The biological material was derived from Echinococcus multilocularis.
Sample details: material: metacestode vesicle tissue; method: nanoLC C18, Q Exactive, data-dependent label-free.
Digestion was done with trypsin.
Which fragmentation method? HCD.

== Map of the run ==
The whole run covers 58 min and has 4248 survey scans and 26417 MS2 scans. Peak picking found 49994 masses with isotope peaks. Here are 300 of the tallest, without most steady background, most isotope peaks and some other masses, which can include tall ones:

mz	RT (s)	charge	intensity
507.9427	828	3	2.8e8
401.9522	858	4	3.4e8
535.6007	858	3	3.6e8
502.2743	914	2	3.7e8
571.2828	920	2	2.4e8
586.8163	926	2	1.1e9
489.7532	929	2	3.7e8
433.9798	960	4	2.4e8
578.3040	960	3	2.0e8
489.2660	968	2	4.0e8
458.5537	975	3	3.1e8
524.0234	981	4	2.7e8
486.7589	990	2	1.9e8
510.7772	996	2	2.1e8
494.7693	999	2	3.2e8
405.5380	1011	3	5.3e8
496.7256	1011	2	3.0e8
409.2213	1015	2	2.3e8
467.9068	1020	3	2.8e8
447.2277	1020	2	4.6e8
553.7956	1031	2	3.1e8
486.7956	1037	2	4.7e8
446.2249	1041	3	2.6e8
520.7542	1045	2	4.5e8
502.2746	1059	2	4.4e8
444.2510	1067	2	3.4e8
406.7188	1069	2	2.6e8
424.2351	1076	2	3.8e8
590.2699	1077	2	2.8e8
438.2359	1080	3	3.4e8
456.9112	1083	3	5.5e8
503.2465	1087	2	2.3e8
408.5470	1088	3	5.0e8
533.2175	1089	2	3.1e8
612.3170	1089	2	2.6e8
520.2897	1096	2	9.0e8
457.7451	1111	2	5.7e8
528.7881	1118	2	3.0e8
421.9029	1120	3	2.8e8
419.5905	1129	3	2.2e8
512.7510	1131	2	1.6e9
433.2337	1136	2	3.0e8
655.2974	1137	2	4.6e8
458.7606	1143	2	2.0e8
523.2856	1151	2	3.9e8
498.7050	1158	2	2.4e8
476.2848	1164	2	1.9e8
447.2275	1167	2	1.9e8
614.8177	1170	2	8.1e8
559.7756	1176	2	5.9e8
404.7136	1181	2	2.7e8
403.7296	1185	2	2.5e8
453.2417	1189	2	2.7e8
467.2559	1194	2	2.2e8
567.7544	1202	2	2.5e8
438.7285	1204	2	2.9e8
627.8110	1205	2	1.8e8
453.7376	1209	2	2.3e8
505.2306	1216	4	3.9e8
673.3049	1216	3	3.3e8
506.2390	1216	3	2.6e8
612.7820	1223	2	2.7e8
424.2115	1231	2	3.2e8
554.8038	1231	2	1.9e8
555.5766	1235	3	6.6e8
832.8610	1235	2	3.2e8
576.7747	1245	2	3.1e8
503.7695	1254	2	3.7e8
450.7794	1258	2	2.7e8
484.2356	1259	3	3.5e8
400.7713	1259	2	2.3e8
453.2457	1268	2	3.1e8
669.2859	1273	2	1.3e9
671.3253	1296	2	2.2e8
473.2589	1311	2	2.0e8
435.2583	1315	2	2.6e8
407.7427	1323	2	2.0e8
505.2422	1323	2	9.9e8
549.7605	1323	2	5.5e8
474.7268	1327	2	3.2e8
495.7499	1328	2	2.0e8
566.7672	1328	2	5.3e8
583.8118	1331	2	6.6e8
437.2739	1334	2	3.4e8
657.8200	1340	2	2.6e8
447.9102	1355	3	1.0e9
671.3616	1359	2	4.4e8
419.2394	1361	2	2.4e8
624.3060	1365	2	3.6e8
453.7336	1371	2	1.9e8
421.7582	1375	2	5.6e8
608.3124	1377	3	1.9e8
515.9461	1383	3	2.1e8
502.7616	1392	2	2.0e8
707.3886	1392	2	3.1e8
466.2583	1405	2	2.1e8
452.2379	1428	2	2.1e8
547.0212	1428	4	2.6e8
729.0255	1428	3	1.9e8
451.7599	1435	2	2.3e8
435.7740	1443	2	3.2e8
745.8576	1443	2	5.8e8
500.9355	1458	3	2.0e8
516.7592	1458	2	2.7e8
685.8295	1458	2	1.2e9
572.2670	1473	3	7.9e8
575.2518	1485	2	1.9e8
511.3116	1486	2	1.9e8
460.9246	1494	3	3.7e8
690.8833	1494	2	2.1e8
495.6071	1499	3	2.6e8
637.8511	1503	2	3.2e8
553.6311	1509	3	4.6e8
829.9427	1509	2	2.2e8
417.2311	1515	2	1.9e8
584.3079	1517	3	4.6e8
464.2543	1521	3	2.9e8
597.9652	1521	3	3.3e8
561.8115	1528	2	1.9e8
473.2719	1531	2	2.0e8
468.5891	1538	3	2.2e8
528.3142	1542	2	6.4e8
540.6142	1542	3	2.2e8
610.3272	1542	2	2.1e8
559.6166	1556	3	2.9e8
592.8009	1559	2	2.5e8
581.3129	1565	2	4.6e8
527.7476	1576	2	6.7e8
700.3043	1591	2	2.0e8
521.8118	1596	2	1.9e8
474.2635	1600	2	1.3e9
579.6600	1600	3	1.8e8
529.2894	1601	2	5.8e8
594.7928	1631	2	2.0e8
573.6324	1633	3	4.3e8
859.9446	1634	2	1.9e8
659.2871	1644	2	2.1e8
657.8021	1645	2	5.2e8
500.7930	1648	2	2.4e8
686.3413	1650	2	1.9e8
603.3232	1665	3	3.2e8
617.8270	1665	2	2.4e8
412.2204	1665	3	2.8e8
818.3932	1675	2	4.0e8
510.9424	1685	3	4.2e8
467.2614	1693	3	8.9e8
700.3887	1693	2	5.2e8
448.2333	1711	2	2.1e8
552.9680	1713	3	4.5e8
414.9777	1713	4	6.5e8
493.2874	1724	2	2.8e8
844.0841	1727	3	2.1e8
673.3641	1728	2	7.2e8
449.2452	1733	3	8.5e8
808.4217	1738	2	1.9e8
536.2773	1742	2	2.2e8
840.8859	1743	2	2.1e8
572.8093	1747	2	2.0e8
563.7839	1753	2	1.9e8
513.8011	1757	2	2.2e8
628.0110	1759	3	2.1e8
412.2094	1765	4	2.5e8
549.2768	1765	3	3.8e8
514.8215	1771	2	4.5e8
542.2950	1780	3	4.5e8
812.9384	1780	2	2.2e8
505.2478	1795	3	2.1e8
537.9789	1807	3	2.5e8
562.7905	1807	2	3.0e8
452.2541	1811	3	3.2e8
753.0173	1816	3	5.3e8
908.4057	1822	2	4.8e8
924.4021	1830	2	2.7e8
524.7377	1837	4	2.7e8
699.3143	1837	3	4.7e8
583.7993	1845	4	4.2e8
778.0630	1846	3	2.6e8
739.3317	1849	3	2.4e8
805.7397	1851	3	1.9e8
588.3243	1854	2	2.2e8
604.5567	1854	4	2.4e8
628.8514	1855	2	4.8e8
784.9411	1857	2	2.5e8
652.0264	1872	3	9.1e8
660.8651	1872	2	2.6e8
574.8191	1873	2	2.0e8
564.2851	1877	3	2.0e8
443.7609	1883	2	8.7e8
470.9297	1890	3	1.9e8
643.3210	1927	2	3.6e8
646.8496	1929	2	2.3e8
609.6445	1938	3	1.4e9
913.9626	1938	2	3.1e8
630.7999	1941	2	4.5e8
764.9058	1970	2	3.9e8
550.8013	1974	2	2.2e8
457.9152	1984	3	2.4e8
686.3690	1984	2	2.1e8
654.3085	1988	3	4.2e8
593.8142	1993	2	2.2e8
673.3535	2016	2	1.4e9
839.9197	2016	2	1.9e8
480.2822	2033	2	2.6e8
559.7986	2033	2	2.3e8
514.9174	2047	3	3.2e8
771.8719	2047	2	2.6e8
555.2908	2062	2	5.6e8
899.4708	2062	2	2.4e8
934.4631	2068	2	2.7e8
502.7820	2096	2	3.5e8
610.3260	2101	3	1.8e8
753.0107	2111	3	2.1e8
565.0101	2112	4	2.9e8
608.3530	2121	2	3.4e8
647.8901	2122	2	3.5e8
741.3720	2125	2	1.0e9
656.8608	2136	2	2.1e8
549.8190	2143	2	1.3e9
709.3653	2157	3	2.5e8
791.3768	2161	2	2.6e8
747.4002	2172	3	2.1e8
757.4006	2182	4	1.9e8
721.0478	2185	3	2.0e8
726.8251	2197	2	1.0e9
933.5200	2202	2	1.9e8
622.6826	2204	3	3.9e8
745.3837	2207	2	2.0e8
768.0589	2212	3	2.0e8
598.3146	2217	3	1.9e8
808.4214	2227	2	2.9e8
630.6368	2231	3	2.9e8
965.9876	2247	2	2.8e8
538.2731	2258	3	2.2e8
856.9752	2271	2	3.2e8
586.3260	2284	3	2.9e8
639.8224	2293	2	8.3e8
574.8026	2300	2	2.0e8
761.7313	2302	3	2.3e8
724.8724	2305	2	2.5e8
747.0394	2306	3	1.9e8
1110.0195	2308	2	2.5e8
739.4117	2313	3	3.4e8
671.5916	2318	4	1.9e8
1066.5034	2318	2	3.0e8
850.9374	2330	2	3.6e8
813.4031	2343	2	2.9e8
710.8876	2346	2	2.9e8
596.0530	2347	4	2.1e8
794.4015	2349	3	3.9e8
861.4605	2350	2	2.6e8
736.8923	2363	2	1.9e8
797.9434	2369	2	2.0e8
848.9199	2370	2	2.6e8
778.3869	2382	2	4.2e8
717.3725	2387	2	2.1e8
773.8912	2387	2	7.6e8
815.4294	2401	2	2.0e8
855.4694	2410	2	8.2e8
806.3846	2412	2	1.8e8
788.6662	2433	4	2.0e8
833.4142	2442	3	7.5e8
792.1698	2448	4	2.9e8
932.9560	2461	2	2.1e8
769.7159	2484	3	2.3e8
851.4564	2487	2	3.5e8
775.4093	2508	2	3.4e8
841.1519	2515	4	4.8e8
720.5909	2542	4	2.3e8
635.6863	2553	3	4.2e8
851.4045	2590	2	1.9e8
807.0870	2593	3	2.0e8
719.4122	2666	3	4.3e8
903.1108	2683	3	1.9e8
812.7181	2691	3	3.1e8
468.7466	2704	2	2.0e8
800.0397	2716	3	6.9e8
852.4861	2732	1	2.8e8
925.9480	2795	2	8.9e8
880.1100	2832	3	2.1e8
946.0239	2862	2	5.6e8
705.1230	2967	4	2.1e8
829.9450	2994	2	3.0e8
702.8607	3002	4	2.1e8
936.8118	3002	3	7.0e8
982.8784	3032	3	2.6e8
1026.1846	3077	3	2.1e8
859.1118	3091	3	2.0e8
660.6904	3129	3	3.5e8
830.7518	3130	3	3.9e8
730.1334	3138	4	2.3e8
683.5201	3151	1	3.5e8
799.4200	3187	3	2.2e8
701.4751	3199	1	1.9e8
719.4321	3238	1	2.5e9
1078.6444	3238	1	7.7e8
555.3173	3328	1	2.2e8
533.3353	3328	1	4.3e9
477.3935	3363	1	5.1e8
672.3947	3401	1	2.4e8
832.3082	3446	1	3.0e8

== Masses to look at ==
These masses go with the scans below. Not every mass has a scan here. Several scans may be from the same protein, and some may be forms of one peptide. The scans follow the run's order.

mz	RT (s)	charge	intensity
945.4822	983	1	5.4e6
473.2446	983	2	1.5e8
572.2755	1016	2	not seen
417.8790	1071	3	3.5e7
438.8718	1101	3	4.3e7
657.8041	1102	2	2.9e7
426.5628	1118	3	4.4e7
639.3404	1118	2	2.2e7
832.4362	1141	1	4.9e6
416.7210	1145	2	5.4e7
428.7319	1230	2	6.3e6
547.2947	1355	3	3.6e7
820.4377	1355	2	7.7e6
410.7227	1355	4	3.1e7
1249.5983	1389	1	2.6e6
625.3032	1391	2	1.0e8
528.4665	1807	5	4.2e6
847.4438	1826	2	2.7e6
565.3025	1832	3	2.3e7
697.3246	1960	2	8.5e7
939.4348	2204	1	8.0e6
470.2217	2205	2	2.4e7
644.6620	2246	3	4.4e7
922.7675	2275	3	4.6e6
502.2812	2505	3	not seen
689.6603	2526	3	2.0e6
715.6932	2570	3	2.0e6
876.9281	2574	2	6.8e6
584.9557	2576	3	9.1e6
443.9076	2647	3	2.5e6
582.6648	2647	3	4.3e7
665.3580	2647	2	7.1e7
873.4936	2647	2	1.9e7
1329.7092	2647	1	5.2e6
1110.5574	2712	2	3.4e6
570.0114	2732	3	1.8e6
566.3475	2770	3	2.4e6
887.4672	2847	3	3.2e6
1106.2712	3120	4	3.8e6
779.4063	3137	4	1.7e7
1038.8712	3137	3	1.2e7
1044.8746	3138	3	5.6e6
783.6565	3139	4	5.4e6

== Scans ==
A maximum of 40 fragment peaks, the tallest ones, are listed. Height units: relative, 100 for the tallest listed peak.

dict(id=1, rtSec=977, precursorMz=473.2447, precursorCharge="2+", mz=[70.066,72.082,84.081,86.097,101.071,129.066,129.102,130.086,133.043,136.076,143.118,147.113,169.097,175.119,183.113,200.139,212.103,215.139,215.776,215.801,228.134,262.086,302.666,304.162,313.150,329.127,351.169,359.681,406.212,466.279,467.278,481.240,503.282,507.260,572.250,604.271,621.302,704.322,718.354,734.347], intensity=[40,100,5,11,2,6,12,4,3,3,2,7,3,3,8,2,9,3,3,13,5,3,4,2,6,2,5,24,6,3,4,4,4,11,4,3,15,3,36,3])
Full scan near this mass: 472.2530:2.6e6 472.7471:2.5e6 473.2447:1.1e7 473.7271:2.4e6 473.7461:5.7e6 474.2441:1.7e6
Best match: AGVPNTC(+57.02)VK, probability 99%
Protein: Malate dehydrogenase, cytoplasmic (EmuJ_000417100, A0A068Y451)
Assigned peaks: 72.082 is immonium V | 70.066 is immonium P | 718.354 is y6 | 359.681 is y6^2+ | 621.302 is y5 | 129.102 is y1-H2O | 507.260 is y4 | 212.103 is int PN | 147.113 is y1 | 313.150 is int PNT | 129.066 is b2 | 406.212 is y3 | 228.134 is b3 | 84.081 is immonium K-NH3 | 351.169 is y6-NH3^2+ | 130.086 is y1-NH3 | 572.250 is int PNTC(+57.02)V | 133.043 is immonium C(cam) | 604.271 is y5-NH3 | 262.086 is int TC(+57.02) | 200.139 is a3 | 101.071 is a2

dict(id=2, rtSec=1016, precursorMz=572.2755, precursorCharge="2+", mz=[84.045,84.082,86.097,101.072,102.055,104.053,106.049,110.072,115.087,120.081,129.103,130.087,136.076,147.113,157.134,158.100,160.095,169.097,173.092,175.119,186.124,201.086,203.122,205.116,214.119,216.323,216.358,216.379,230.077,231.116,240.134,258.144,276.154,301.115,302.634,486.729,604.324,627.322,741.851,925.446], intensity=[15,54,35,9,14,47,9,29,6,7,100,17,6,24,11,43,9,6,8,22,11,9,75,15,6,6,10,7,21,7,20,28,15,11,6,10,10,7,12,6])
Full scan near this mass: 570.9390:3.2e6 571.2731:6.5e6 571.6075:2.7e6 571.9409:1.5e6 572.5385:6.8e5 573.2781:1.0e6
Best match: unidentified

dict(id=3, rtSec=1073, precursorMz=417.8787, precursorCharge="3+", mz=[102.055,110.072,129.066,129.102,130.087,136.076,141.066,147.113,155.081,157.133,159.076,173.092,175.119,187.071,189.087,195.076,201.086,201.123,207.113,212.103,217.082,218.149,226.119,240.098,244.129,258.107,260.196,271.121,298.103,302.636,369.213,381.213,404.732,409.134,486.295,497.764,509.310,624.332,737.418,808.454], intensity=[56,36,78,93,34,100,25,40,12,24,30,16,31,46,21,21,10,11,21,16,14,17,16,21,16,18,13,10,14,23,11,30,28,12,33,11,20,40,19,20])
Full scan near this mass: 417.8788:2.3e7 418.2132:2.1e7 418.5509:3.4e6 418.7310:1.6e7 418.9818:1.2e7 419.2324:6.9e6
Best match: EQGEALDKYAK, probability 99%
Protein: Malate dehydrogenase, cytoplasmic (EmuJ_000417100, A0A068Y451)
Assigned peaks: 136.076 is immonium Y | 129.102 is y1-H2O | 102.055 is a1 | 187.071 is int GE | 624.332 is y5 | 147.113 is y1 | 130.087 is y1-NH3 | 381.213 is y3 | 159.076 is int GE-CO | 404.732 is y7^2+ | 240.098 is b2-H2O | 808.454 is y7 | 509.310 is y4 | 737.418 is y6 | 258.107 is b2 | 218.149 is y2 | 244.129 is int DK | 173.092 is int EA-CO | 298.103 is b3-NH3 | 369.213 is y6^2+ | 497.764 is y9^2+ | 201.123 is y2-NH3 | 201.086 is int EA

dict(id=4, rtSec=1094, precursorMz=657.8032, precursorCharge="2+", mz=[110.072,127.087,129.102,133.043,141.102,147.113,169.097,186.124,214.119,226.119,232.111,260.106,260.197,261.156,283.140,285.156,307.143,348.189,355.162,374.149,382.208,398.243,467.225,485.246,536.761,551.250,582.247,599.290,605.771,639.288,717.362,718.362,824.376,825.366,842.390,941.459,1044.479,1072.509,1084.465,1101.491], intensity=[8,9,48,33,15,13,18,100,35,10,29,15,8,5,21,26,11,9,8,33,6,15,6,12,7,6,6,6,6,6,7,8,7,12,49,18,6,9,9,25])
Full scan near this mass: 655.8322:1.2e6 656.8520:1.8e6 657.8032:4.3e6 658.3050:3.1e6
Best match: NVC(+57.02)VWGNHSNK, probability 99%
Protein: Malate dehydrogenase, cytoplasmic (EmuJ_000417100, A0A068Y451)
Assigned peaks: 186.124 is a2 | 842.390 is y7 | 129.102 is y1-H2O | 214.119 is b2 | 133.043 is immonium C(cam) | 374.149 is b3 | 232.111 is int VC(+57.02)-CO | 1101.491 is y9 | 941.459 is y8 | 260.106 is int VC(+57.02) | 147.113 is y1 | 485.246 is y4 | 825.366 is y7-NH3 | 1084.465 is y9-NH3 | 348.189 is y3 | 110.072 is immonium H | 824.376 is y7-H2O | 639.288 is y6-NH3 | 599.290 is y5 | 551.250 is y9^2+ | 261.156 is y2

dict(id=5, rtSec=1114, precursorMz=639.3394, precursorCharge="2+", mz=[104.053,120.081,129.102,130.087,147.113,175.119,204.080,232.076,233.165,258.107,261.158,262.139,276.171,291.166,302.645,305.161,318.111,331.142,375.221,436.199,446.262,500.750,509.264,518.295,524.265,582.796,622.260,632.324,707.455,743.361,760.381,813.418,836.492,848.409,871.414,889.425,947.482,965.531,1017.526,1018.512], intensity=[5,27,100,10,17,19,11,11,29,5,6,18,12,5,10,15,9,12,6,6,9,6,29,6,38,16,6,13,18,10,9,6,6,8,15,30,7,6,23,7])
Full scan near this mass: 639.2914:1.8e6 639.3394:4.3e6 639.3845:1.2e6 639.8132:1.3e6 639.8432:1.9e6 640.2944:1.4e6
Best match: IFKEQGEALDK, probability 99%
Protein: Malate dehydrogenase, cytoplasmic (EmuJ_000417100, A0A068Y451)
Assigned peaks: 129.102 is y1-H2O | 889.425 is y8 | 509.264 is y9^2+ | 233.165 is a2 | 120.081 is immonium F | 1017.526 is y9 | 262.139 is y2 | 147.113 is y1 | 582.796 is y10^2+ | 871.414 is y8-H2O | 632.324 is y6 | 276.171 is int FK | 130.087 is y1-NH3 | 743.361 is y7-NH3 | 446.262 is y4 | 760.381 is y7 | 261.158 is b2 | 518.295 is b4 | 500.750 is y9-NH3^2+ | 375.221 is y3 | 258.107 is int EQ

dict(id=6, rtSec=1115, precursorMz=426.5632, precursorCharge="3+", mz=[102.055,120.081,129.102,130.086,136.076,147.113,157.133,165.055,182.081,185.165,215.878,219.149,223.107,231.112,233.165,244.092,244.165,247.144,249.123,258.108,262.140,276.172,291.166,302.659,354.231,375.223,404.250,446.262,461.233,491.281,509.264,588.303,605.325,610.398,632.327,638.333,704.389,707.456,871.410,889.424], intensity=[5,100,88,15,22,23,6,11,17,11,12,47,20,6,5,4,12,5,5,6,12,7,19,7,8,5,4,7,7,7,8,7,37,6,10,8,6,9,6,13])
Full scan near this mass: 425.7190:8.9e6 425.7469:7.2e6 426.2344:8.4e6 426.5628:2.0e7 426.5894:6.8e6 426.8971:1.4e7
The same neutral mass as scan 5, at another charge and at about the same time. Shared peaks include that scan's y1, y2, y3, y4, y6, y8 and y9^2+.
Best match: IFKEQGEALDK, probability 99%
Protein: Malate dehydrogenase, cytoplasmic (EmuJ_000417100, A0A068Y451)
Assigned peaks: 120.081 is immonium F | 129.102 is y1-H2O | 147.113 is y1 | 130.086 is y1-NH3 | 889.424 is y8 | 262.140 is y2 | 632.327 is y6 | 509.264 is y9^2+ | 446.262 is y4 | 258.108 is int GEA | 871.410 is y8-H2O | 102.055 is immonium E | 233.165 is a2 | 375.223 is y3

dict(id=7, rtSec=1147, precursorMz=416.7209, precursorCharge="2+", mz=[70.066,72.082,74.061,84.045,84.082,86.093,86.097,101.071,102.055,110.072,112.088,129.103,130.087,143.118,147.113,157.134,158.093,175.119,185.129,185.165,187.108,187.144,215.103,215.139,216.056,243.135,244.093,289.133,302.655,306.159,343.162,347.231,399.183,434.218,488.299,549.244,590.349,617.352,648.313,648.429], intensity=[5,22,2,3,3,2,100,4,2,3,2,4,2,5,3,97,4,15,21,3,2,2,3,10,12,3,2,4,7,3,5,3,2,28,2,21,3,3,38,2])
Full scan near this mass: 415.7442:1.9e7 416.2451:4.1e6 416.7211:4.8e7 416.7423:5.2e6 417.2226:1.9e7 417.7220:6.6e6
Best match: AIVDQMR, probability 99%
Protein: Malate dehydrogenase, cytoplasmic (EmuJ_000417100, A0A068Y451)
Assigned peaks: 86.097 is immonium L/I | 157.134 is a2 | 648.313 is y5 | 434.218 is y3 | 72.082 is immonium V | 185.129 is b2 | 549.244 is y4 | 175.119 is y1 | 343.162 is int VDQ | 158.093 is y1-NH3 | 289.133 is y2-NH3 | 101.071 is immonium Q | 84.045 is immonium Q-NH3 | 306.159 is y2 | 215.103 is int VD | 187.108 is int VD-CO | 244.093 is int DQ | 112.088 is immonium R-NH3

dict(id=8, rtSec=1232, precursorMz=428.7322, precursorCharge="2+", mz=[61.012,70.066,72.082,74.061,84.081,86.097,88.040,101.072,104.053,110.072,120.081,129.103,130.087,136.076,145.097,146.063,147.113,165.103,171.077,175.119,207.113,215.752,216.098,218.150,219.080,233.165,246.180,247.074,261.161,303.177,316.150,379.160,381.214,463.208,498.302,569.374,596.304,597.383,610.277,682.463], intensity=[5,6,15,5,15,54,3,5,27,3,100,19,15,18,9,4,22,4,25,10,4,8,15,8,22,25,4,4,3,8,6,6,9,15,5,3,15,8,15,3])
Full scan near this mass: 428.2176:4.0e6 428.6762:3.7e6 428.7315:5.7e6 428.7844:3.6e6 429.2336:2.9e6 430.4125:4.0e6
Best match: FLSQYAK, probability 50%
Protein: Beta-ureidopropionase (EmuJ_000482700, A0A068XZC7), if the peptide is right
Assigned peaks: 120.081 is immonium F | 86.097 is immonium L/I | 233.165 is a2 | 147.113 is y1 | 129.103 is y1-H2O | 136.076 is immonium Y | 84.081 is immonium K-NH3 | 216.098 is int SQ | 596.304 is y5 | 130.087 is y1-NH3 | 381.214 is y3 | 218.150 is y2 | 379.160 is int SQY | 101.072 is immonium Q | 261.161 is b2

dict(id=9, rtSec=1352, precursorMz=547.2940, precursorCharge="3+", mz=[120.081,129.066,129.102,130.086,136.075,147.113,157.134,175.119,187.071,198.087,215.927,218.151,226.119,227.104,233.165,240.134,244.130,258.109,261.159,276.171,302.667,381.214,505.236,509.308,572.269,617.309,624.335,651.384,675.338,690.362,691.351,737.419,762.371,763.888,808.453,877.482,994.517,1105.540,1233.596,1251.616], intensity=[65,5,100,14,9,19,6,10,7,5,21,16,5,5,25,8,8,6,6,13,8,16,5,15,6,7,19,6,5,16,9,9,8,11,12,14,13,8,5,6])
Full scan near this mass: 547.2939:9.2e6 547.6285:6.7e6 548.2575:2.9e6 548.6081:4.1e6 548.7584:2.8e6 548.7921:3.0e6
Relative to scan 6, this peptide measures about 362.19 Da heavier. Recurring here: that scan's y1. Moved by the same mass: that scan's y2 to 624.335 (y5 here), y3 to 737.419 (y6 here), y4 to 808.453 (y7 here), y6 to 994.517 (y9 here), y8 to 1251.616 (y11 here).
Best match: IFKEQGEALDKYAK, probability 99%
Protein: Malate dehydrogenase, cytoplasmic (EmuJ_000417100, A0A068Y451)
Assigned peaks: 129.102 is y1-H2O | 120.081 is immonium F | 233.165 is a2 | 147.113 is y1 | 624.335 is y5 | 381.214 is y3 | 218.151 is y2 | 690.362 is y12^2+ | 509.308 is y4 | 130.086 is y1-NH3 | 276.171 is int FK | 994.517 is y9 | 808.453 is y7 | 763.888 is y13^2+ | 737.419 is y6 | 136.075 is immonium Y | 244.130 is int DK | 1105.540 is y10-NH3 | 617.309 is y11-H2O^2+ | 187.071 is int GE | 261.159 is b2 | 1251.616 is y11 | 258.109 is int EQ | 1233.596 is y11-H2O

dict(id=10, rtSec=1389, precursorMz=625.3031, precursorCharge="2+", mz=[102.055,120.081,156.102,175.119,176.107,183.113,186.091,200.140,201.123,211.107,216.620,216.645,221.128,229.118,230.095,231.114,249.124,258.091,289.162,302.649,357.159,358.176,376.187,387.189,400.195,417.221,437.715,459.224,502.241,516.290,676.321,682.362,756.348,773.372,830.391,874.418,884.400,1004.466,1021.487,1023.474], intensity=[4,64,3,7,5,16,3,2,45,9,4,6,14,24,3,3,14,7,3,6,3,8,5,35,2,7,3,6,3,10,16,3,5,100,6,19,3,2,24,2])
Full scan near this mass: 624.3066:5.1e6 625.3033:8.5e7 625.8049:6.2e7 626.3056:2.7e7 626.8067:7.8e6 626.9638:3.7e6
Best match: EVFTPC(+57.02)VQNR, probability 99%
Protein: Malate dehydrogenase, cytoplasmic (EmuJ_000417100, A0A068Y451)
Assigned peaks: 773.372 is y6 | 120.081 is immonium F | 201.123 is a2 | 387.189 is y6^2+ | 1021.487 is y8 | 229.118 is b2 | 874.418 is y7 | 676.321 is y5 | 221.128 is int FT-CO | 249.124 is int FT | 516.290 is y4 | 211.107 is b2-H2O | 358.176 is b3-H2O | 258.091 is int PC(+57.02) | 417.221 is y3 | 175.119 is y1 | 459.224 is b4-H2O | 756.348 is y6-NH3 | 376.187 is b3 | 102.055 is a1 | 502.241 is y8-H2O^2+ | 289.162 is y2 | 357.159 is int PC(+57.02)V | 437.715 is y7^2+ | 231.114 is int FT-H2O | 230.095 is int PC(+57.02)-CO | 1004.466 is y8-NH3 | 400.195 is y3-NH3

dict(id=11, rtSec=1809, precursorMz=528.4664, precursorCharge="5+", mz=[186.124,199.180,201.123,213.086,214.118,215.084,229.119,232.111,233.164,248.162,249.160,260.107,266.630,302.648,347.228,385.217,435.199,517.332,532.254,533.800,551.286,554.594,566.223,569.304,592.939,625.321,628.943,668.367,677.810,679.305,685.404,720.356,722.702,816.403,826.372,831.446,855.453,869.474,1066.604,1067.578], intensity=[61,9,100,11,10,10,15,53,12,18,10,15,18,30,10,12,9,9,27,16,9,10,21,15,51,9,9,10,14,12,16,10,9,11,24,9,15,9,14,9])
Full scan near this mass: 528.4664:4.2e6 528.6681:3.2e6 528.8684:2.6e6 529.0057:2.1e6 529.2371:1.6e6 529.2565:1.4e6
Best match: NVC(+57.02)VWGNHSNKQFPDLSHAVVTK isolated at M+1, probability 60%
Protein: Malate dehydrogenase, cytoplasmic (EmuJ_000417100, A0A068Y451), if the peptide is right
Assigned peaks: 186.124 is a2 | 826.372 is b14-NH3^2+ | 248.162 is y2 | 533.800 is y10^2+ | 1066.604 is y10 | 214.118 is b2 | 347.228 is y3 | 517.332 is y5

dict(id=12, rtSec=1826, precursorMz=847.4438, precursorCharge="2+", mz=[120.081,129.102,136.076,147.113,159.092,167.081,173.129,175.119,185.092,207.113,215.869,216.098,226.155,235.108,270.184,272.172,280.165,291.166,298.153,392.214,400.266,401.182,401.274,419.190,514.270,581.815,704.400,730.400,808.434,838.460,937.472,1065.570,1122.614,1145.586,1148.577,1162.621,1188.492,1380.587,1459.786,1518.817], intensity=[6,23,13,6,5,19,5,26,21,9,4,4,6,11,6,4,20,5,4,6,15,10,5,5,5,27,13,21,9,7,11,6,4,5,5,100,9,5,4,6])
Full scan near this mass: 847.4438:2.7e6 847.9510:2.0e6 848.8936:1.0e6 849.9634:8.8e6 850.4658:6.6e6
Best match: YAPSIPKENFTALSR, probability 90%
Protein: Malate dehydrogenase, cytoplasmic (EmuJ_000417100, A0A068Y451)
Assigned peaks: 1162.621 is y10 | 581.815 is y10^2+ | 175.119 is y1 | 730.400 is y13^2+ | 185.092 is int PS | 167.081 is int PS-H2O | 136.076 is immonium Y | 235.108 is b2 | 937.472 is y8 | 401.182 is b4-H2O | 207.113 is a2 | 808.434 is y7 | 226.155 is int PK | 120.081 is immonium F | 1065.570 is y9 | 514.270 is b5-H2O | 419.190 is b4 | 1145.586 is y10-NH3 | 1459.786 is y13

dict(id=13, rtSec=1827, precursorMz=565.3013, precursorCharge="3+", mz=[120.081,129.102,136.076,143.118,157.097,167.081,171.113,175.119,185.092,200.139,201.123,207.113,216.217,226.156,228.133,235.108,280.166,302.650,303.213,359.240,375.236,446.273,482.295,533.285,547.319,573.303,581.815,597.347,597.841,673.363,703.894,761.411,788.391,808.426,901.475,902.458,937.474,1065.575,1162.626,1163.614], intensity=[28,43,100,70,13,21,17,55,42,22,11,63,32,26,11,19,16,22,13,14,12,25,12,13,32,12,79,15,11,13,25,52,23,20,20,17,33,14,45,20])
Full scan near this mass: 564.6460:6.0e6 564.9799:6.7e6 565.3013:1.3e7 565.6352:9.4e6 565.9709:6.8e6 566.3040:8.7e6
The same neutral mass as scan 12, at another charge and at about the same time. The peaks in common include scan 12's b2, y1, y7, y8, y9, y10 and y10^2+.
Best match: YAPSIPKENFTALSR, probability 99%
Protein: Malate dehydrogenase, cytoplasmic (EmuJ_000417100, A0A068Y451)
Assigned peaks: 136.076 is immonium Y | 581.815 is y10^2+ | 207.113 is a2 | 175.119 is y1 | 1162.626 is y10 | 185.092 is int PS | 937.474 is y8 | 547.319 is y5 | 120.081 is immonium F | 226.156 is int PK | 446.273 is y4 | 167.081 is int PS-H2O | 808.426 is y7 | 235.108 is b2 | 1065.575 is y9 | 157.097 is int PS-CO | 673.363 is y12-NH3^2+ | 533.285 is y9^2+ | 375.236 is y3 | 573.303 is y10-NH3^2+ | 201.123 is int SI

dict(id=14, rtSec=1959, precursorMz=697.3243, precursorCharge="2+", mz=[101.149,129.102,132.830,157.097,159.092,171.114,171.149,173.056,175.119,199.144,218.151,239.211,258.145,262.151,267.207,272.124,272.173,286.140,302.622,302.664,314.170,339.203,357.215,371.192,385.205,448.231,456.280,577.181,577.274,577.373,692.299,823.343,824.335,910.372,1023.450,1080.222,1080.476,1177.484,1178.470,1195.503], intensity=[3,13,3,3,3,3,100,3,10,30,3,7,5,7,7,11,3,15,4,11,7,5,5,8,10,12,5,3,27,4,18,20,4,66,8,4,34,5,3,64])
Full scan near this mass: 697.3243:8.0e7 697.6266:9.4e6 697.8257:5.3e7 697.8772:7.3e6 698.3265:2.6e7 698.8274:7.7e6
Best match: VVDGLSMDEWSR, probability 99%
Protein: Malate dehydrogenase, cytoplasmic (EmuJ_000417100, A0A068Y451)
Assigned peaks: 171.149 is a2 | 910.372 is y7 | 1195.503 is y10 | 1080.476 is y9 | 199.144 is b2 | 577.274 is y4 | 823.343 is y6 | 692.299 is y5 | 286.140 is int DGL | 448.231 is y3 | 272.124 is int VDG | 175.119 is y1 | 385.205 is int VDGL | 1023.450 is y8 | 371.192 is b4 | 262.151 is y2 | 314.170 is b3 | 258.145 is int GLS | 1177.484 is y10-H2O | 173.056 is int DG | 159.092 is immonium W | 171.114 is int GL | 1178.470 is y10-NH3

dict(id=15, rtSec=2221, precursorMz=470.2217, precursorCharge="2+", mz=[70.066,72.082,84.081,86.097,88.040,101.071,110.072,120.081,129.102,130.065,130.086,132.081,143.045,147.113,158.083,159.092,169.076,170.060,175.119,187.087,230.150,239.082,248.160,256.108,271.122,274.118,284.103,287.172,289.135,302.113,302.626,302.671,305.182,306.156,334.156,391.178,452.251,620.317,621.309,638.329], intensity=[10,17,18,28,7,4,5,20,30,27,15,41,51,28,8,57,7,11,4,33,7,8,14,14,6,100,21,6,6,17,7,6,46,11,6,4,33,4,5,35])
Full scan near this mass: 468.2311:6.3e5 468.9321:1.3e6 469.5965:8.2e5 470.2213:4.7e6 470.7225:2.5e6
Best match: DWWFGTK, probability 99%
Protein: Malate dehydrogenase, cytoplasmic (EmuJ_000417100, A0A068Y451)
Assigned peaks: 274.118 is a2 | 159.092 is immonium W | 305.182 is y3 | 638.329 is y5 | 452.251 is y4 | 129.102 is y1-H2O | 147.113 is y1 | 284.103 is b2-H2O | 120.081 is immonium F | 84.081 is immonium K-NH3 | 302.113 is b2 | 130.086 is y1-NH3 | 248.160 is y2 | 230.150 is y2-H2O | 88.040 is a1 | 334.156 is int WF | 287.172 is y3-H2O | 391.178 is int WFG | 620.317 is y5-H2O

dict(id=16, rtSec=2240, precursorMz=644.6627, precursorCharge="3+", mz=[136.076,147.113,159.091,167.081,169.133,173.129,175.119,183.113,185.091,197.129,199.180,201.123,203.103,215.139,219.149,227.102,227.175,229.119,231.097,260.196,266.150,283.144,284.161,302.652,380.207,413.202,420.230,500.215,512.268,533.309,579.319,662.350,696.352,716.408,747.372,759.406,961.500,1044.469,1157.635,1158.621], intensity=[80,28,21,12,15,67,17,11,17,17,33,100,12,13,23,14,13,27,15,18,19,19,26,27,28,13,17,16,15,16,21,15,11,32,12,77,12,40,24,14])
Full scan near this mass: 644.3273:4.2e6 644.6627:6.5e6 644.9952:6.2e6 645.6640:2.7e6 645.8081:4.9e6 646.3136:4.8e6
Best match: DIYFSFPVTIKDGHYK isolated at M+2, probability 60%
Protein: Malate dehydrogenase, cytoplasmic (EmuJ_000417100, A0A068Y451), if the peptide is right
Assigned peaks: 201.123 is a2 | 136.076 is immonium Y | 147.113 is y1 | 229.119 is b2 | 1157.635 is y10 | 579.319 is y10^2+ | 961.500 is y8 | 747.372 is y6

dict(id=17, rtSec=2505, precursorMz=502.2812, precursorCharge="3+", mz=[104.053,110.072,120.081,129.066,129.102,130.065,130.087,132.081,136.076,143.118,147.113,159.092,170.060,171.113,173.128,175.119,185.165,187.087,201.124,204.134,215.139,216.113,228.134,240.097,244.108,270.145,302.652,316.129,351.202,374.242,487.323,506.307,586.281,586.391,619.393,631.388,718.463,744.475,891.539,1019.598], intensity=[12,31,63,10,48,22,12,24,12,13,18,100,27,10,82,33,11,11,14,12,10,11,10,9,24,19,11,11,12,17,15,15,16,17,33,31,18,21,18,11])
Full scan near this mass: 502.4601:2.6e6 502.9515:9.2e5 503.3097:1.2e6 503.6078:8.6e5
Best match: LGWEQFLTNLKR, probability 99%
Protein: Alpha actinin sarcomeric (EmuJ_001096300, A0A068YLZ7)
Assigned peaks: 159.092 is immonium W | 120.081 is immonium F | 175.119 is y1 | 631.388 is y5 | 744.475 is y6 | 891.539 is y7 | 143.118 is a2 | 1019.598 is y8 | 171.113 is b2

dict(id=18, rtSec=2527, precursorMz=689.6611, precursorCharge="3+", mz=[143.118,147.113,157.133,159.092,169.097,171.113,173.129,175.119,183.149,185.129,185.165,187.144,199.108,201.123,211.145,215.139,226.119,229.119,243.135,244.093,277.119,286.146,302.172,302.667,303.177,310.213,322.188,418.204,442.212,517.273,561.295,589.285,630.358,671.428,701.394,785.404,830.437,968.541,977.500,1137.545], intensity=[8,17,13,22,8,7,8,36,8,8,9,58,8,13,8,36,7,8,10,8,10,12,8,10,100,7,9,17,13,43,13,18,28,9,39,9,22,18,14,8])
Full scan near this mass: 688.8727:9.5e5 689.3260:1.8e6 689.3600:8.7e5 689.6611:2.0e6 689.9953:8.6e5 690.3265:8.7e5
Best match: TLSPTWNEC(+57.02)FEAIVDQR isolated at M+1, probability 99%
Protein: Extended synaptotagmin 2 (EmuJ_000810900, A0A068YDW2)
Assigned peaks: 303.177 is y2 | 187.144 is a2 | 517.273 is y4 | 701.394 is y6 | 175.119 is y1 | 215.139 is b2 | 630.358 is y5 | 830.437 is y7 | 159.092 is immonium W | 418.204 is y3 | 977.500 is y8 | 157.133 is int AI-CO | 201.123 is int LS | 277.119 is int FE | 302.172 is b3 | 199.108 is int PT | 185.129 is int AI | 1137.545 is y9 | 173.129 is int LS-CO | 244.093 is int NE | 171.113 is int PT-CO

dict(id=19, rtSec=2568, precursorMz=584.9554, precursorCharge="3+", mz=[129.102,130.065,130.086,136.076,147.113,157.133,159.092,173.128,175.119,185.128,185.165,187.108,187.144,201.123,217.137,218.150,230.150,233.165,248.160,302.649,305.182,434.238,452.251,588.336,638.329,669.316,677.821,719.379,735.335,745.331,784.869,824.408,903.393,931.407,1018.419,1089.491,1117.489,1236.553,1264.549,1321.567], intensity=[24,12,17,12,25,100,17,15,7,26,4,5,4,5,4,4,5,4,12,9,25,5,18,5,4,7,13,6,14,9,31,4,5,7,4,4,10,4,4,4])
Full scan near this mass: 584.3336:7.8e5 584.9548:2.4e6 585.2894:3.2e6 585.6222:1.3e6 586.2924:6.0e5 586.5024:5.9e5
Relative to scan 15, this peptide measures about 813.42 Da heavier. Shared peaks include that scan's y1, y2, y3, y4 and y5.
Best match: AIVDQMRDWWFGTK, probability 99%
Protein: Malate dehydrogenase, cytoplasmic (EmuJ_000417100, A0A068Y451)
Assigned peaks: 157.133 is a2 | 784.869 is y12^2+ | 185.128 is b2 | 305.182 is y3 | 147.113 is y1 | 129.102 is y1-H2O | 452.251 is y4 | 159.092 is immonium W | 130.086 is y1-NH3 | 735.335 is y11^2+ | 677.821 is y10^2+ | 248.160 is y2 | 434.238 is y4-H2O | 230.150 is y2-H2O | 638.329 is y5 | 824.408 is y6

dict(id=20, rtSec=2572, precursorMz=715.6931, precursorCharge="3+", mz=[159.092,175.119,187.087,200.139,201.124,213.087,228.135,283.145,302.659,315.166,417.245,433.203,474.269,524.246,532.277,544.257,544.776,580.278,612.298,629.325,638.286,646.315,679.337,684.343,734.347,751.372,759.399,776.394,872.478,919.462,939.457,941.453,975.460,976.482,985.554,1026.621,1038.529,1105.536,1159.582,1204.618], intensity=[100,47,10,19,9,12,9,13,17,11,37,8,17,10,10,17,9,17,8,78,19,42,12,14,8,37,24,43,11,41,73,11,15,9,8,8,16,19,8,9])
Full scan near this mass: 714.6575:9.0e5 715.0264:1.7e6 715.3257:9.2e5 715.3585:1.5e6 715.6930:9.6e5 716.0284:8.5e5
Best match: NIGSHELPAWVYFPDIER isolated at M+2, probability 99%
Protein: Extended synaptotagmin 2 (EmuJ_000810900, A0A068YDW2)
Assigned peaks: 159.092 is immonium W | 629.325 is y5 | 939.457 is y7 | 175.119 is y1 | 776.394 is y6 | 919.462 is b9 | 751.372 is b7 | 417.245 is y3 | 200.139 is a2 | 638.286 is b6 | 1105.536 is b10 | 1038.529 is y8 | 684.343 is b12^2+ | 213.087 is int PD | 315.166 is y5^2+ | 532.277 is y4 | 1204.618 is b11 | 228.135 is b2 | 734.347 is b7-NH3 | 612.298 is y5-NH3

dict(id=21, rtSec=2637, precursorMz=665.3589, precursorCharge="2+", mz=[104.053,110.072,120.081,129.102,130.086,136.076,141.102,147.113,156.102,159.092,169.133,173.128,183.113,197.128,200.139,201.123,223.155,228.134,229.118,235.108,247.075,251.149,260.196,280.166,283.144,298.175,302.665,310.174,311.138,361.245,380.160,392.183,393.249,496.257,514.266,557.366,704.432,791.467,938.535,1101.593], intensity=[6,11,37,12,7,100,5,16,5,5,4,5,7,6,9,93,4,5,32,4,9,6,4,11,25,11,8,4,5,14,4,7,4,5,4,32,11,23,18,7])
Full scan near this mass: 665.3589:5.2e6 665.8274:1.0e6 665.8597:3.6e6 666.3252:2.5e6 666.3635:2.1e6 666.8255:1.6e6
Best match: DIYFSFPVTIK, probability 99%
Protein: Malate dehydrogenase, cytoplasmic (EmuJ_000417100, A0A068Y451)
Assigned peaks: 136.076 is immonium Y | 201.123 is a2 | 120.081 is immonium F | 557.366 is y5 | 229.118 is b2 | 283.144 is int YF-CO | 791.467 is y7 | 938.535 is y8 | 147.113 is y1 | 361.245 is y3 | 129.102 is y1-H2O | 298.175 is int PVT | 704.432 is y6 | 280.166 is int PVT-H2O | 392.183 is b3 | 130.086 is y1-NH3 | 1101.593 is y9 | 197.128 is int PV | 311.138 is int YF | 260.196 is y2 | 169.133 is int PV-CO | 235.108 is int FS

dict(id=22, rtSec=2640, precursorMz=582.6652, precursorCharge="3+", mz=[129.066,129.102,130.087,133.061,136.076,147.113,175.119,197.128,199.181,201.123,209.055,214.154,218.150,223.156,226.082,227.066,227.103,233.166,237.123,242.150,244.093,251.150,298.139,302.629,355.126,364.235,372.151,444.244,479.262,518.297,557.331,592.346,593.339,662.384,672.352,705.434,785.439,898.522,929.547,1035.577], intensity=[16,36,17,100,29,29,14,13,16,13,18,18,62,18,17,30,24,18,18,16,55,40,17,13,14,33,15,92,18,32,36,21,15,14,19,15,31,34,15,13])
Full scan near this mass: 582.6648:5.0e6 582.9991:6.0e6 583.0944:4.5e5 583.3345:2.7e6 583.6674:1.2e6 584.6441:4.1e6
Best match: DQQIILHLLDIPEAK, probability 99%
Protein: Malate dehydrogenase, cytoplasmic (EmuJ_000417100, A0A068Y451)
Assigned peaks: 444.244 is y4 | 218.150 is y2 | 244.093 is b2 | 251.150 is int LH | 557.331 is y5 | 129.102 is y1-H2O | 898.522 is y8 | 364.235 is int ILH | 518.297 is y9^2+ | 785.439 is y7 | 227.066 is b2-NH3 | 147.113 is y1 | 227.103 is int PE | 672.352 is y6 | 223.156 is int LH-CO | 214.154 is int QI-CO | 479.262 is int HLLD | 298.139 is int PEA | 226.082 is b2-H2O | 130.087 is y1-NH3 | 242.150 is int QI | 372.151 is b3 | 355.126 is b3-NH3 | 201.123 is y2-NH3 | 1035.577 is y9

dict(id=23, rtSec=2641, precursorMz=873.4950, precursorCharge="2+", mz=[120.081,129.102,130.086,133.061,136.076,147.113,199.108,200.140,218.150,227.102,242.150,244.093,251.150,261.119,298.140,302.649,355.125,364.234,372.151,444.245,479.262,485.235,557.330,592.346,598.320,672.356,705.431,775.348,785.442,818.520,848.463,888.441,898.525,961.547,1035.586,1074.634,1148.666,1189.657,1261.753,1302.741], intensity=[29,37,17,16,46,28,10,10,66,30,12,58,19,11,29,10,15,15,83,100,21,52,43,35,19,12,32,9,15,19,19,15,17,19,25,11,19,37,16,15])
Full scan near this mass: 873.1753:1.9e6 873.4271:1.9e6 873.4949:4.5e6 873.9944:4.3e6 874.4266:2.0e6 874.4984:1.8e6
The same neutral mass as scan 22, at another charge and at about the same time. The peaks in common include scan 22's y1, y2, y4, y5, y6, y7, y8 and y9.
Best match: DQQIILHLLDIPEAK, probability 99%
Protein: Malate dehydrogenase, cytoplasmic (EmuJ_000417100, A0A068Y451)
Assigned peaks: 444.245 is y4 | 372.151 is b3 | 218.150 is y2 | 244.093 is b2 | 485.235 is b4 | 557.330 is y5 | 1189.657 is b10 | 129.102 is y1-H2O | 227.102 is int PE | 298.140 is int PEA | 147.113 is y1 | 1035.586 is y9 | 479.262 is int HLLD | 598.320 is b5 | 251.150 is int LH | 1148.666 is y10 | 848.463 is b7 | 961.547 is b8 | 130.086 is y1-NH3 | 898.525 is y8 | 1261.753 is y11 | 1302.741 is b11 | 355.125 is b3-NH3 | 364.234 is int ILH | 785.442 is y7 | 672.356 is y6 | 242.150 is int QI | 1074.634 is b9 | 199.108 is int PE-CO | 200.140 is y2-H2O

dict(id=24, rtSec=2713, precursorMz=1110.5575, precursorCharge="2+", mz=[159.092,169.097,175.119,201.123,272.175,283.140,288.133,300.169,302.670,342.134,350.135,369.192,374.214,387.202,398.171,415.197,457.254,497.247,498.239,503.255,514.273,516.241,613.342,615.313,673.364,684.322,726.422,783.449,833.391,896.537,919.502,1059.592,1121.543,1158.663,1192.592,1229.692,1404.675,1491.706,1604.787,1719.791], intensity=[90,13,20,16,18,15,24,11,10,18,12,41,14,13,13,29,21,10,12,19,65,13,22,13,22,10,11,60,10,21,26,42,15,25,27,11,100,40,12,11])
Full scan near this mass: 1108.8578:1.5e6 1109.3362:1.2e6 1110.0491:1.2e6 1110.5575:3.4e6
Best match: VTWLDLSPDASDFVAVEQAR isolated at M+1, probability 99%
Protein: Extended synaptotagmin 2 (EmuJ_000810900, A0A068YDW2)
Assigned peaks: 1404.675 is y13 | 159.092 is immonium W | 369.192 is b3-H2O | 1491.706 is y14 | 415.197 is int WLD | 1192.592 is y11 | 919.502 is y8 | 288.133 is int TW | 673.364 is y6 | 175.119 is y1 | 503.255 is y4 | 272.175 is int WL-CO | 201.123 is b2 | 374.214 is y3 | 516.241 is int TWLD | 387.202 is b3 | 615.313 is b5 | 1604.787 is y15 | 350.135 is int SDF | 300.169 is int WL

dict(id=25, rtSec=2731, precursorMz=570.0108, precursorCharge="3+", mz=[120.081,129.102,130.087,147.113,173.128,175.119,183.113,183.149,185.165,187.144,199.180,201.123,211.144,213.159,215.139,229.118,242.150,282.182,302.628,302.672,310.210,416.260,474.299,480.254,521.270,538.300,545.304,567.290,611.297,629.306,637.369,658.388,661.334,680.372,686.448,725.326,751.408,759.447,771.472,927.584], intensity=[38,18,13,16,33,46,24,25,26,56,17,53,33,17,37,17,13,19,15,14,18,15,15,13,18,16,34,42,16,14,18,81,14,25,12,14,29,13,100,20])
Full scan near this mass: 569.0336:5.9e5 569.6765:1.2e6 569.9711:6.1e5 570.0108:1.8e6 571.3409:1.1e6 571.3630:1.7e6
Best match: ISVPLVNNVILEQIR isolated at M+1, probability 90%
Protein: Extended synaptotagmin 2 (EmuJ_000810900, A0A068YDW2)
Assigned peaks: 771.472 is y6 | 658.388 is y5 | 201.123 is b2 | 175.119 is y1 | 545.304 is y4 | 173.128 is a2 | 183.113 is b2-H2O | 282.182 is b3-H2O | 310.210 is int VPL | 637.369 is int PLVNNV | 538.300 is int PLVNN | 416.260 is y3

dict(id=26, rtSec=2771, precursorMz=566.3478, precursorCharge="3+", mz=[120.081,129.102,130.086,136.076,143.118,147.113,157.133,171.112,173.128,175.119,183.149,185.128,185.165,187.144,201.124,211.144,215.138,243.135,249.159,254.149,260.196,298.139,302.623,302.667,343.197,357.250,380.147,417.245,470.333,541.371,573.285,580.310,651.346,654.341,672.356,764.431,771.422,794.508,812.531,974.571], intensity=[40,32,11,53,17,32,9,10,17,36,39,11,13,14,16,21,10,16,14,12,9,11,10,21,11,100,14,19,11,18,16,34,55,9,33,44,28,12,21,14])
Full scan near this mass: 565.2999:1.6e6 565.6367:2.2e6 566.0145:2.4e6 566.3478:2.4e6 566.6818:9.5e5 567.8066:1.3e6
Best match: DSKLEVVLGTLAIPLK isolated at M+1, probability 99%
Protein: Extended synaptotagmin 2 (EmuJ_000810900, A0A068YDW2)
Assigned peaks: 357.250 is y3 | 672.356 is b6 | 129.102 is y1-H2O | 147.113 is y1 | 771.422 is b7 | 541.371 is y5 | 573.285 is b5 | 794.508 is y8-H2O | 130.086 is y1-NH3 | 343.197 is int GTLA | 470.333 is y4 | 654.341 is b6-H2O | 260.196 is y2

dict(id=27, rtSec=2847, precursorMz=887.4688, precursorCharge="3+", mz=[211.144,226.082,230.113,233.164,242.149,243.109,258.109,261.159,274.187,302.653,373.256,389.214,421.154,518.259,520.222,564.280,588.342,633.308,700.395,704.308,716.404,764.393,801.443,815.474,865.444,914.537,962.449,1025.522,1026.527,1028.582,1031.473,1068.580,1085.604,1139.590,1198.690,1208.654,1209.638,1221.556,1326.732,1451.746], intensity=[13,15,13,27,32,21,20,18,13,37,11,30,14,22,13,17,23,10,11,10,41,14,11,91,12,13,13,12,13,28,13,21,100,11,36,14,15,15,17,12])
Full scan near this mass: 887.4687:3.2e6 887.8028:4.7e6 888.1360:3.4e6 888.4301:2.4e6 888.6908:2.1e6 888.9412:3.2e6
Best match: FLQEPSPYC(+57.02)VLQIGNVVQNTVVR, probability 99%
Protein: Extended synaptotagmin 2 (EmuJ_000810900, A0A068YDW2)
Assigned peaks: 1085.604 is y10 | 815.474 is y7 | 716.404 is y6 | 1198.690 is y11 | 242.149 is int LQ | 389.214 is b3 | 1028.582 is y9 | 233.164 is a2 | 588.342 is y5 | 518.259 is b4 | 243.109 is int QN | 1068.580 is y10-NH3 | 258.109 is int QE | 261.159 is b2 | 1326.732 is y12 | 1221.556 is b10 | 421.154 is int PYC(+57.02) | 230.113 is int QE-CO | 520.222 is int PYC(+57.02)V | 274.187 is y2 | 962.449 is b8 | 914.537 is y8 | 373.256 is y3 | 633.308 is int PYC(+57.02)VL | 704.308 is int PSPYC(+57.02)V

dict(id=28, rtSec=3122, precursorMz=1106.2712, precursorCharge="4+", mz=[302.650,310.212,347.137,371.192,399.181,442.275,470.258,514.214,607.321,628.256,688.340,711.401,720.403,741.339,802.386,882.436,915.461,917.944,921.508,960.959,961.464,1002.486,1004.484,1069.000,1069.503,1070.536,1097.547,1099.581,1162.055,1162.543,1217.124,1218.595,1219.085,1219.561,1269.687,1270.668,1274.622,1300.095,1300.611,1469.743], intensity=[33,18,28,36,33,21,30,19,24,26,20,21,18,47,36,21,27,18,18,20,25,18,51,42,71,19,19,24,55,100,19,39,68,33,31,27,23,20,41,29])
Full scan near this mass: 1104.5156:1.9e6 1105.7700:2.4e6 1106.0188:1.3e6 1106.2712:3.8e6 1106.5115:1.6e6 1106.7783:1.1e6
Best match: VGPFSN(+0.98)WLEQTEEDLQDMFIADRVEEVSQLINGHEAFK, probability 35% / VGPFSNWLEQTEEDLQDMFIADRVEEVSQLINGHEAFK isolated at M+1, probability 10% / VGPFSNWLEQ(+0.98)TEEDLQDMFIADRVEEVSQLINGHEAFK, probability 5% / VGPFSNWLEQTEEDLQ(+0.98)DMFIADRVEEVSQLINGHEAFK, probability 5%
The 1 Da shift has two readings: isotope or deamidation.
Protein: Alpha actinin sarcomeric (EmuJ_001096300, A0A068YLZ7), if the peptide is right
Assigned peaks (top candidate): 802.386 is y7 | 915.461 is y8 | 1274.622 is y22^2+ | 688.340 is y6 | 1217.124 is y21^2+

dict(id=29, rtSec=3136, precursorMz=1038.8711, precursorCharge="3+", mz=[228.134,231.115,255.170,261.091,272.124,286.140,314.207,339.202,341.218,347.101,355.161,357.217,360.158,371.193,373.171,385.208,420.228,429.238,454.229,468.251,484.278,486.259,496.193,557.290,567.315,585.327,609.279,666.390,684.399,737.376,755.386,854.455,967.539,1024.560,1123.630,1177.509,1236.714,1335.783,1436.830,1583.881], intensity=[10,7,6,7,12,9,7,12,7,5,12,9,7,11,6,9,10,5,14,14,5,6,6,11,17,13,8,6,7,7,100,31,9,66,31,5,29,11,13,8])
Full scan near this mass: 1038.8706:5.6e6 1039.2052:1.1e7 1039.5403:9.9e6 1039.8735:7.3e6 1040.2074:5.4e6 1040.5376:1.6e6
Best match: TVLDGVVMELQDC(+57.02)AFTVLVGIVPTHC(+57.02)LK, probability 99%
Protein: Malate dehydrogenase, cytoplasmic (EmuJ_000417100, A0A068Y451)
Assigned peaks: 755.386 is y6 | 1024.560 is y9 | 854.455 is y7 | 1123.630 is y10 | 1236.714 is y11 | 567.315 is b6-H2O | 468.251 is b5-H2O | 585.327 is b6 | 1436.830 is y13 | 272.124 is int DGV | 371.193 is int ELQ | 557.290 is y4 | 1335.783 is y12 | 420.228 is y3 | 967.539 is y8 | 385.208 is int VLDG | 286.140 is int LDG | 609.279 is int PTHC(+57.02)L | 684.399 is b7 | 360.158 is int VME | 261.091 is int ME | 231.115 is int VM | 737.376 is y6-H2O | 314.207 is b3 | 666.390 is b7-H2O | 486.259 is b5 | 484.278 is y8^2+ | 429.238 is b4 | 347.101 is int DC(+57.02)A

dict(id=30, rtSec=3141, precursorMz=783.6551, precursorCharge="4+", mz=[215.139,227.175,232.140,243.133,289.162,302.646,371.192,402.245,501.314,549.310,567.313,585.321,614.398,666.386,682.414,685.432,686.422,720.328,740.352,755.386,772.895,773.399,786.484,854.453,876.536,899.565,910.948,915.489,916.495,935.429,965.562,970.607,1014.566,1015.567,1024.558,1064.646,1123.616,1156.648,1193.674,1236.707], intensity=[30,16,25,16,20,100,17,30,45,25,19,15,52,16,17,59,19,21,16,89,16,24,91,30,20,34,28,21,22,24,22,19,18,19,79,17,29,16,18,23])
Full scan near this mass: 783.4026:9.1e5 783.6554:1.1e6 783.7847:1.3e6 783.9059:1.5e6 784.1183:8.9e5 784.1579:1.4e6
Best match: TVLDGVVM(+15.99)ELQDC(+57.02)AFTVLVGIVPTHC(+57.02)LK isolated at M+1, probability 60%
Protein: Malate dehydrogenase, cytoplasmic (EmuJ_000417100, A0A068Y451), if the peptide is right
Assigned peaks: 755.386 is y6 | 1024.558 is y9 | 854.453 is y7 | 1123.616 is y10 | 1236.707 is y11 | 567.313 is b6-H2O | 371.192 is int ELQ | 666.386 is b7-H2O | 585.321 is b6

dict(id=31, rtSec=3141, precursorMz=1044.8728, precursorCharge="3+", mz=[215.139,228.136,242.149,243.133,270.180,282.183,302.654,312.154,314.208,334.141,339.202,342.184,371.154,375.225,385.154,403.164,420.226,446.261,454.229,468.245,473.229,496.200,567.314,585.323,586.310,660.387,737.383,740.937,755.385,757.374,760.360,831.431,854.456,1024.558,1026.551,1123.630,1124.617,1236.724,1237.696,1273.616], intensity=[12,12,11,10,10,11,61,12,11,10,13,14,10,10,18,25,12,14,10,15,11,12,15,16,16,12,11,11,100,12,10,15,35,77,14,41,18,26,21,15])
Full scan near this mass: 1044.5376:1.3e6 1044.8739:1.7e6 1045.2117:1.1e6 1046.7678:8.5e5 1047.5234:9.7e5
Best match: TVLDGVVM(+15.99)ELQDC(+57.02)AFTVLVGIVPTHC(+57.02)LK isolated at M+2, probability 90%
Protein: Malate dehydrogenase, cytoplasmic (EmuJ_000417100, A0A068Y451)
Assigned peaks: 755.385 is y6 | 1024.558 is y9 | 1123.630 is y10 | 854.456 is y7 | 1236.724 is y11 | 585.323 is b6 | 468.245 is b5-H2O | 567.314 is b6-H2O | 831.431 is b8 | 420.226 is y3 | 496.200 is int PTHC(+57.02) | 215.139 is int EL-CO | 314.208 is b3 | 242.149 is int LQ | 737.383 is y6-H2O | 270.180 is int LVG | 243.133 is int EL

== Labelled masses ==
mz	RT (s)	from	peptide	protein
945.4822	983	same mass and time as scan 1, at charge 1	AGVPNTC(+57.02)VK	Malate dehydrogenase, cytoplasmic (A0A068Y451)
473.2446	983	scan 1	AGVPNTC(+57.02)VK	Malate dehydrogenase, cytoplasmic (A0A068Y451)
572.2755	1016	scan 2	no label	-
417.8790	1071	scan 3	EQGEALDKYAK	Malate dehydrogenase, cytoplasmic (A0A068Y451)
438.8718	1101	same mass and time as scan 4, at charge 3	NVC(+57.02)VWGNHSNK	Malate dehydrogenase, cytoplasmic (A0A068Y451)
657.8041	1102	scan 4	NVC(+57.02)VWGNHSNK	Malate dehydrogenase, cytoplasmic (A0A068Y451)
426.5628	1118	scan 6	IFKEQGEALDK	Malate dehydrogenase, cytoplasmic (A0A068Y451)
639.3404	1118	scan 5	IFKEQGEALDK	Malate dehydrogenase, cytoplasmic (A0A068Y451)
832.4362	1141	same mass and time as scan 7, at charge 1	AIVDQMR	Malate dehydrogenase, cytoplasmic (A0A068Y451)
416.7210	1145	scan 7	AIVDQMR	Malate dehydrogenase, cytoplasmic (A0A068Y451)
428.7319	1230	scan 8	FLSQYAK (only a guess)	Beta-ureidopropionase (A0A068XZC7), if the peptide is right
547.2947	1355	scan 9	IFKEQGEALDKYAK	Malate dehydrogenase, cytoplasmic (A0A068Y451)
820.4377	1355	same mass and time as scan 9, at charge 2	IFKEQGEALDKYAK	Malate dehydrogenase, cytoplasmic (A0A068Y451)
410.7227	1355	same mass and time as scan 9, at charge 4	IFKEQGEALDKYAK	Malate dehydrogenase, cytoplasmic (A0A068Y451)
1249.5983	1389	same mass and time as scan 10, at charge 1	EVFTPC(+57.02)VQNR	Malate dehydrogenase, cytoplasmic (A0A068Y451)
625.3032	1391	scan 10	EVFTPC(+57.02)VQNR	Malate dehydrogenase, cytoplasmic (A0A068Y451)
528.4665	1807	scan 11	NVC(+57.02)VWGNHSNKQFPDLSHAVVTK isolated at M+1 (uncertain)	Malate dehydrogenase, cytoplasmic (A0A068Y451), if the peptide is right
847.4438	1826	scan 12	YAPSIPKENFTALSR	Malate dehydrogenase, cytoplasmic (A0A068Y451)
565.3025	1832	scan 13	YAPSIPKENFTALSR	Malate dehydrogenase, cytoplasmic (A0A068Y451)
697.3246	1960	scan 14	VVDGLSMDEWSR	Malate dehydrogenase, cytoplasmic (A0A068Y451)
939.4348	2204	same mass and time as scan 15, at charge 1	DWWFGTK	Malate dehydrogenase, cytoplasmic (A0A068Y451)
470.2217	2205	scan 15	DWWFGTK	Malate dehydrogenase, cytoplasmic (A0A068Y451)
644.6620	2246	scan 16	DIYFSFPVTIKDGHYK isolated at M+2 (uncertain)	Malate dehydrogenase, cytoplasmic (A0A068Y451), if the peptide is right
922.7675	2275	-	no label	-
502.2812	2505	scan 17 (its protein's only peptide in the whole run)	LGWEQFLTNLKR	Alpha actinin sarcomeric (A0A068YLZ7) (rests on one peptide)
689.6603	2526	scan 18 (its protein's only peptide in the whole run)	TLSPTWNEC(+57.02)FEAIVDQR isolated at M+1	Extended synaptotagmin 2 (A0A068YDW2) (rests on one peptide)
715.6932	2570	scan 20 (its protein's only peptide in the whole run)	NIGSHELPAWVYFPDIER isolated at M+2	Extended synaptotagmin 2 (A0A068YDW2) (rests on one peptide)
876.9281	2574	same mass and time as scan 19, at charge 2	AIVDQMRDWWFGTK	Malate dehydrogenase, cytoplasmic (A0A068Y451)
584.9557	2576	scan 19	AIVDQMRDWWFGTK	Malate dehydrogenase, cytoplasmic (A0A068Y451)
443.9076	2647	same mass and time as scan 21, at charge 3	DIYFSFPVTIK	Malate dehydrogenase, cytoplasmic (A0A068Y451)
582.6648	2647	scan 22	DQQIILHLLDIPEAK	Malate dehydrogenase, cytoplasmic (A0A068Y451)
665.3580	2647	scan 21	DIYFSFPVTIK	Malate dehydrogenase, cytoplasmic (A0A068Y451)
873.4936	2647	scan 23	DQQIILHLLDIPEAK	Malate dehydrogenase, cytoplasmic (A0A068Y451)
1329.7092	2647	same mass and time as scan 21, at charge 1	DIYFSFPVTIK	Malate dehydrogenase, cytoplasmic (A0A068Y451)
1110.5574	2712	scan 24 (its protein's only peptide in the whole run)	VTWLDLSPDASDFVAVEQAR isolated at M+1	Extended synaptotagmin 2 (A0A068YDW2) (rests on one peptide)
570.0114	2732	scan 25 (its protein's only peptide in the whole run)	ISVPLVNNVILEQIR isolated at M+1	Extended synaptotagmin 2 (A0A068YDW2) (rests on one peptide)
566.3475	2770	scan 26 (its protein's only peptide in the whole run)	DSKLEVVLGTLAIPLK isolated at M+1	Extended synaptotagmin 2 (A0A068YDW2) (rests on one peptide)
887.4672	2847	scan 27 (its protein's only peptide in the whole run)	FLQEPSPYC(+57.02)VLQIGNVVQNTVVR	Extended synaptotagmin 2 (A0A068YDW2) (rests on one peptide)
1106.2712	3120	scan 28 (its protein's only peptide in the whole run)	VGPFSN(+0.98)WLEQTEEDLQDMFIADRVEEVSQLINGHEAFK (only a guess)	Alpha actinin sarcomeric (A0A068YLZ7), if the peptide is right (rests on one peptide)
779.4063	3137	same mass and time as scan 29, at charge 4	TVLDGVVMELQDC(+57.02)AFTVLVGIVPTHC(+57.02)LK	Malate dehydrogenase, cytoplasmic (A0A068Y451)
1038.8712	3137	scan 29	TVLDGVVMELQDC(+57.02)AFTVLVGIVPTHC(+57.02)LK	Malate dehydrogenase, cytoplasmic (A0A068Y451)
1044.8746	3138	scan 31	TVLDGVVM(+15.99)ELQDC(+57.02)AFTVLVGIVPTHC(+57.02)LK isolated at M+2	Malate dehydrogenase, cytoplasmic (A0A068Y451)
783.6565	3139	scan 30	TVLDGVVM(+15.99)ELQDC(+57.02)AFTVLVGIVPTHC(+57.02)LK isolated at M+1 (uncertain)	Malate dehydrogenase, cytoplasmic (A0A068Y451), if the peptide is right

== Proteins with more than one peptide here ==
- Scans 1, 3, 4, 5, 6, 7, 9, 10, 12, 13, 14, 15, 19, 21, 22, 23, 29 and 31: 14 peptides of Malate dehydrogenase, cytoplasmic (EmuJ_000417100, A0A068Y451). These scans cover residues 33-75, 108-121, 143-157, 171-190, 221-230, 249-262, 283-293 and 299-310 of its 332 residues. Scans 11, 16 and 30 may belong here too.
- Scans 18, 20, 24, 25, 26 and 27: 6 peptides of Extended synaptotagmin 2 (EmuJ_000810900, A0A068YDW2). These scans cover residues 87-104, 275-289, 341-357, 412-431, 460-482 and 512-527 of its 779 residues.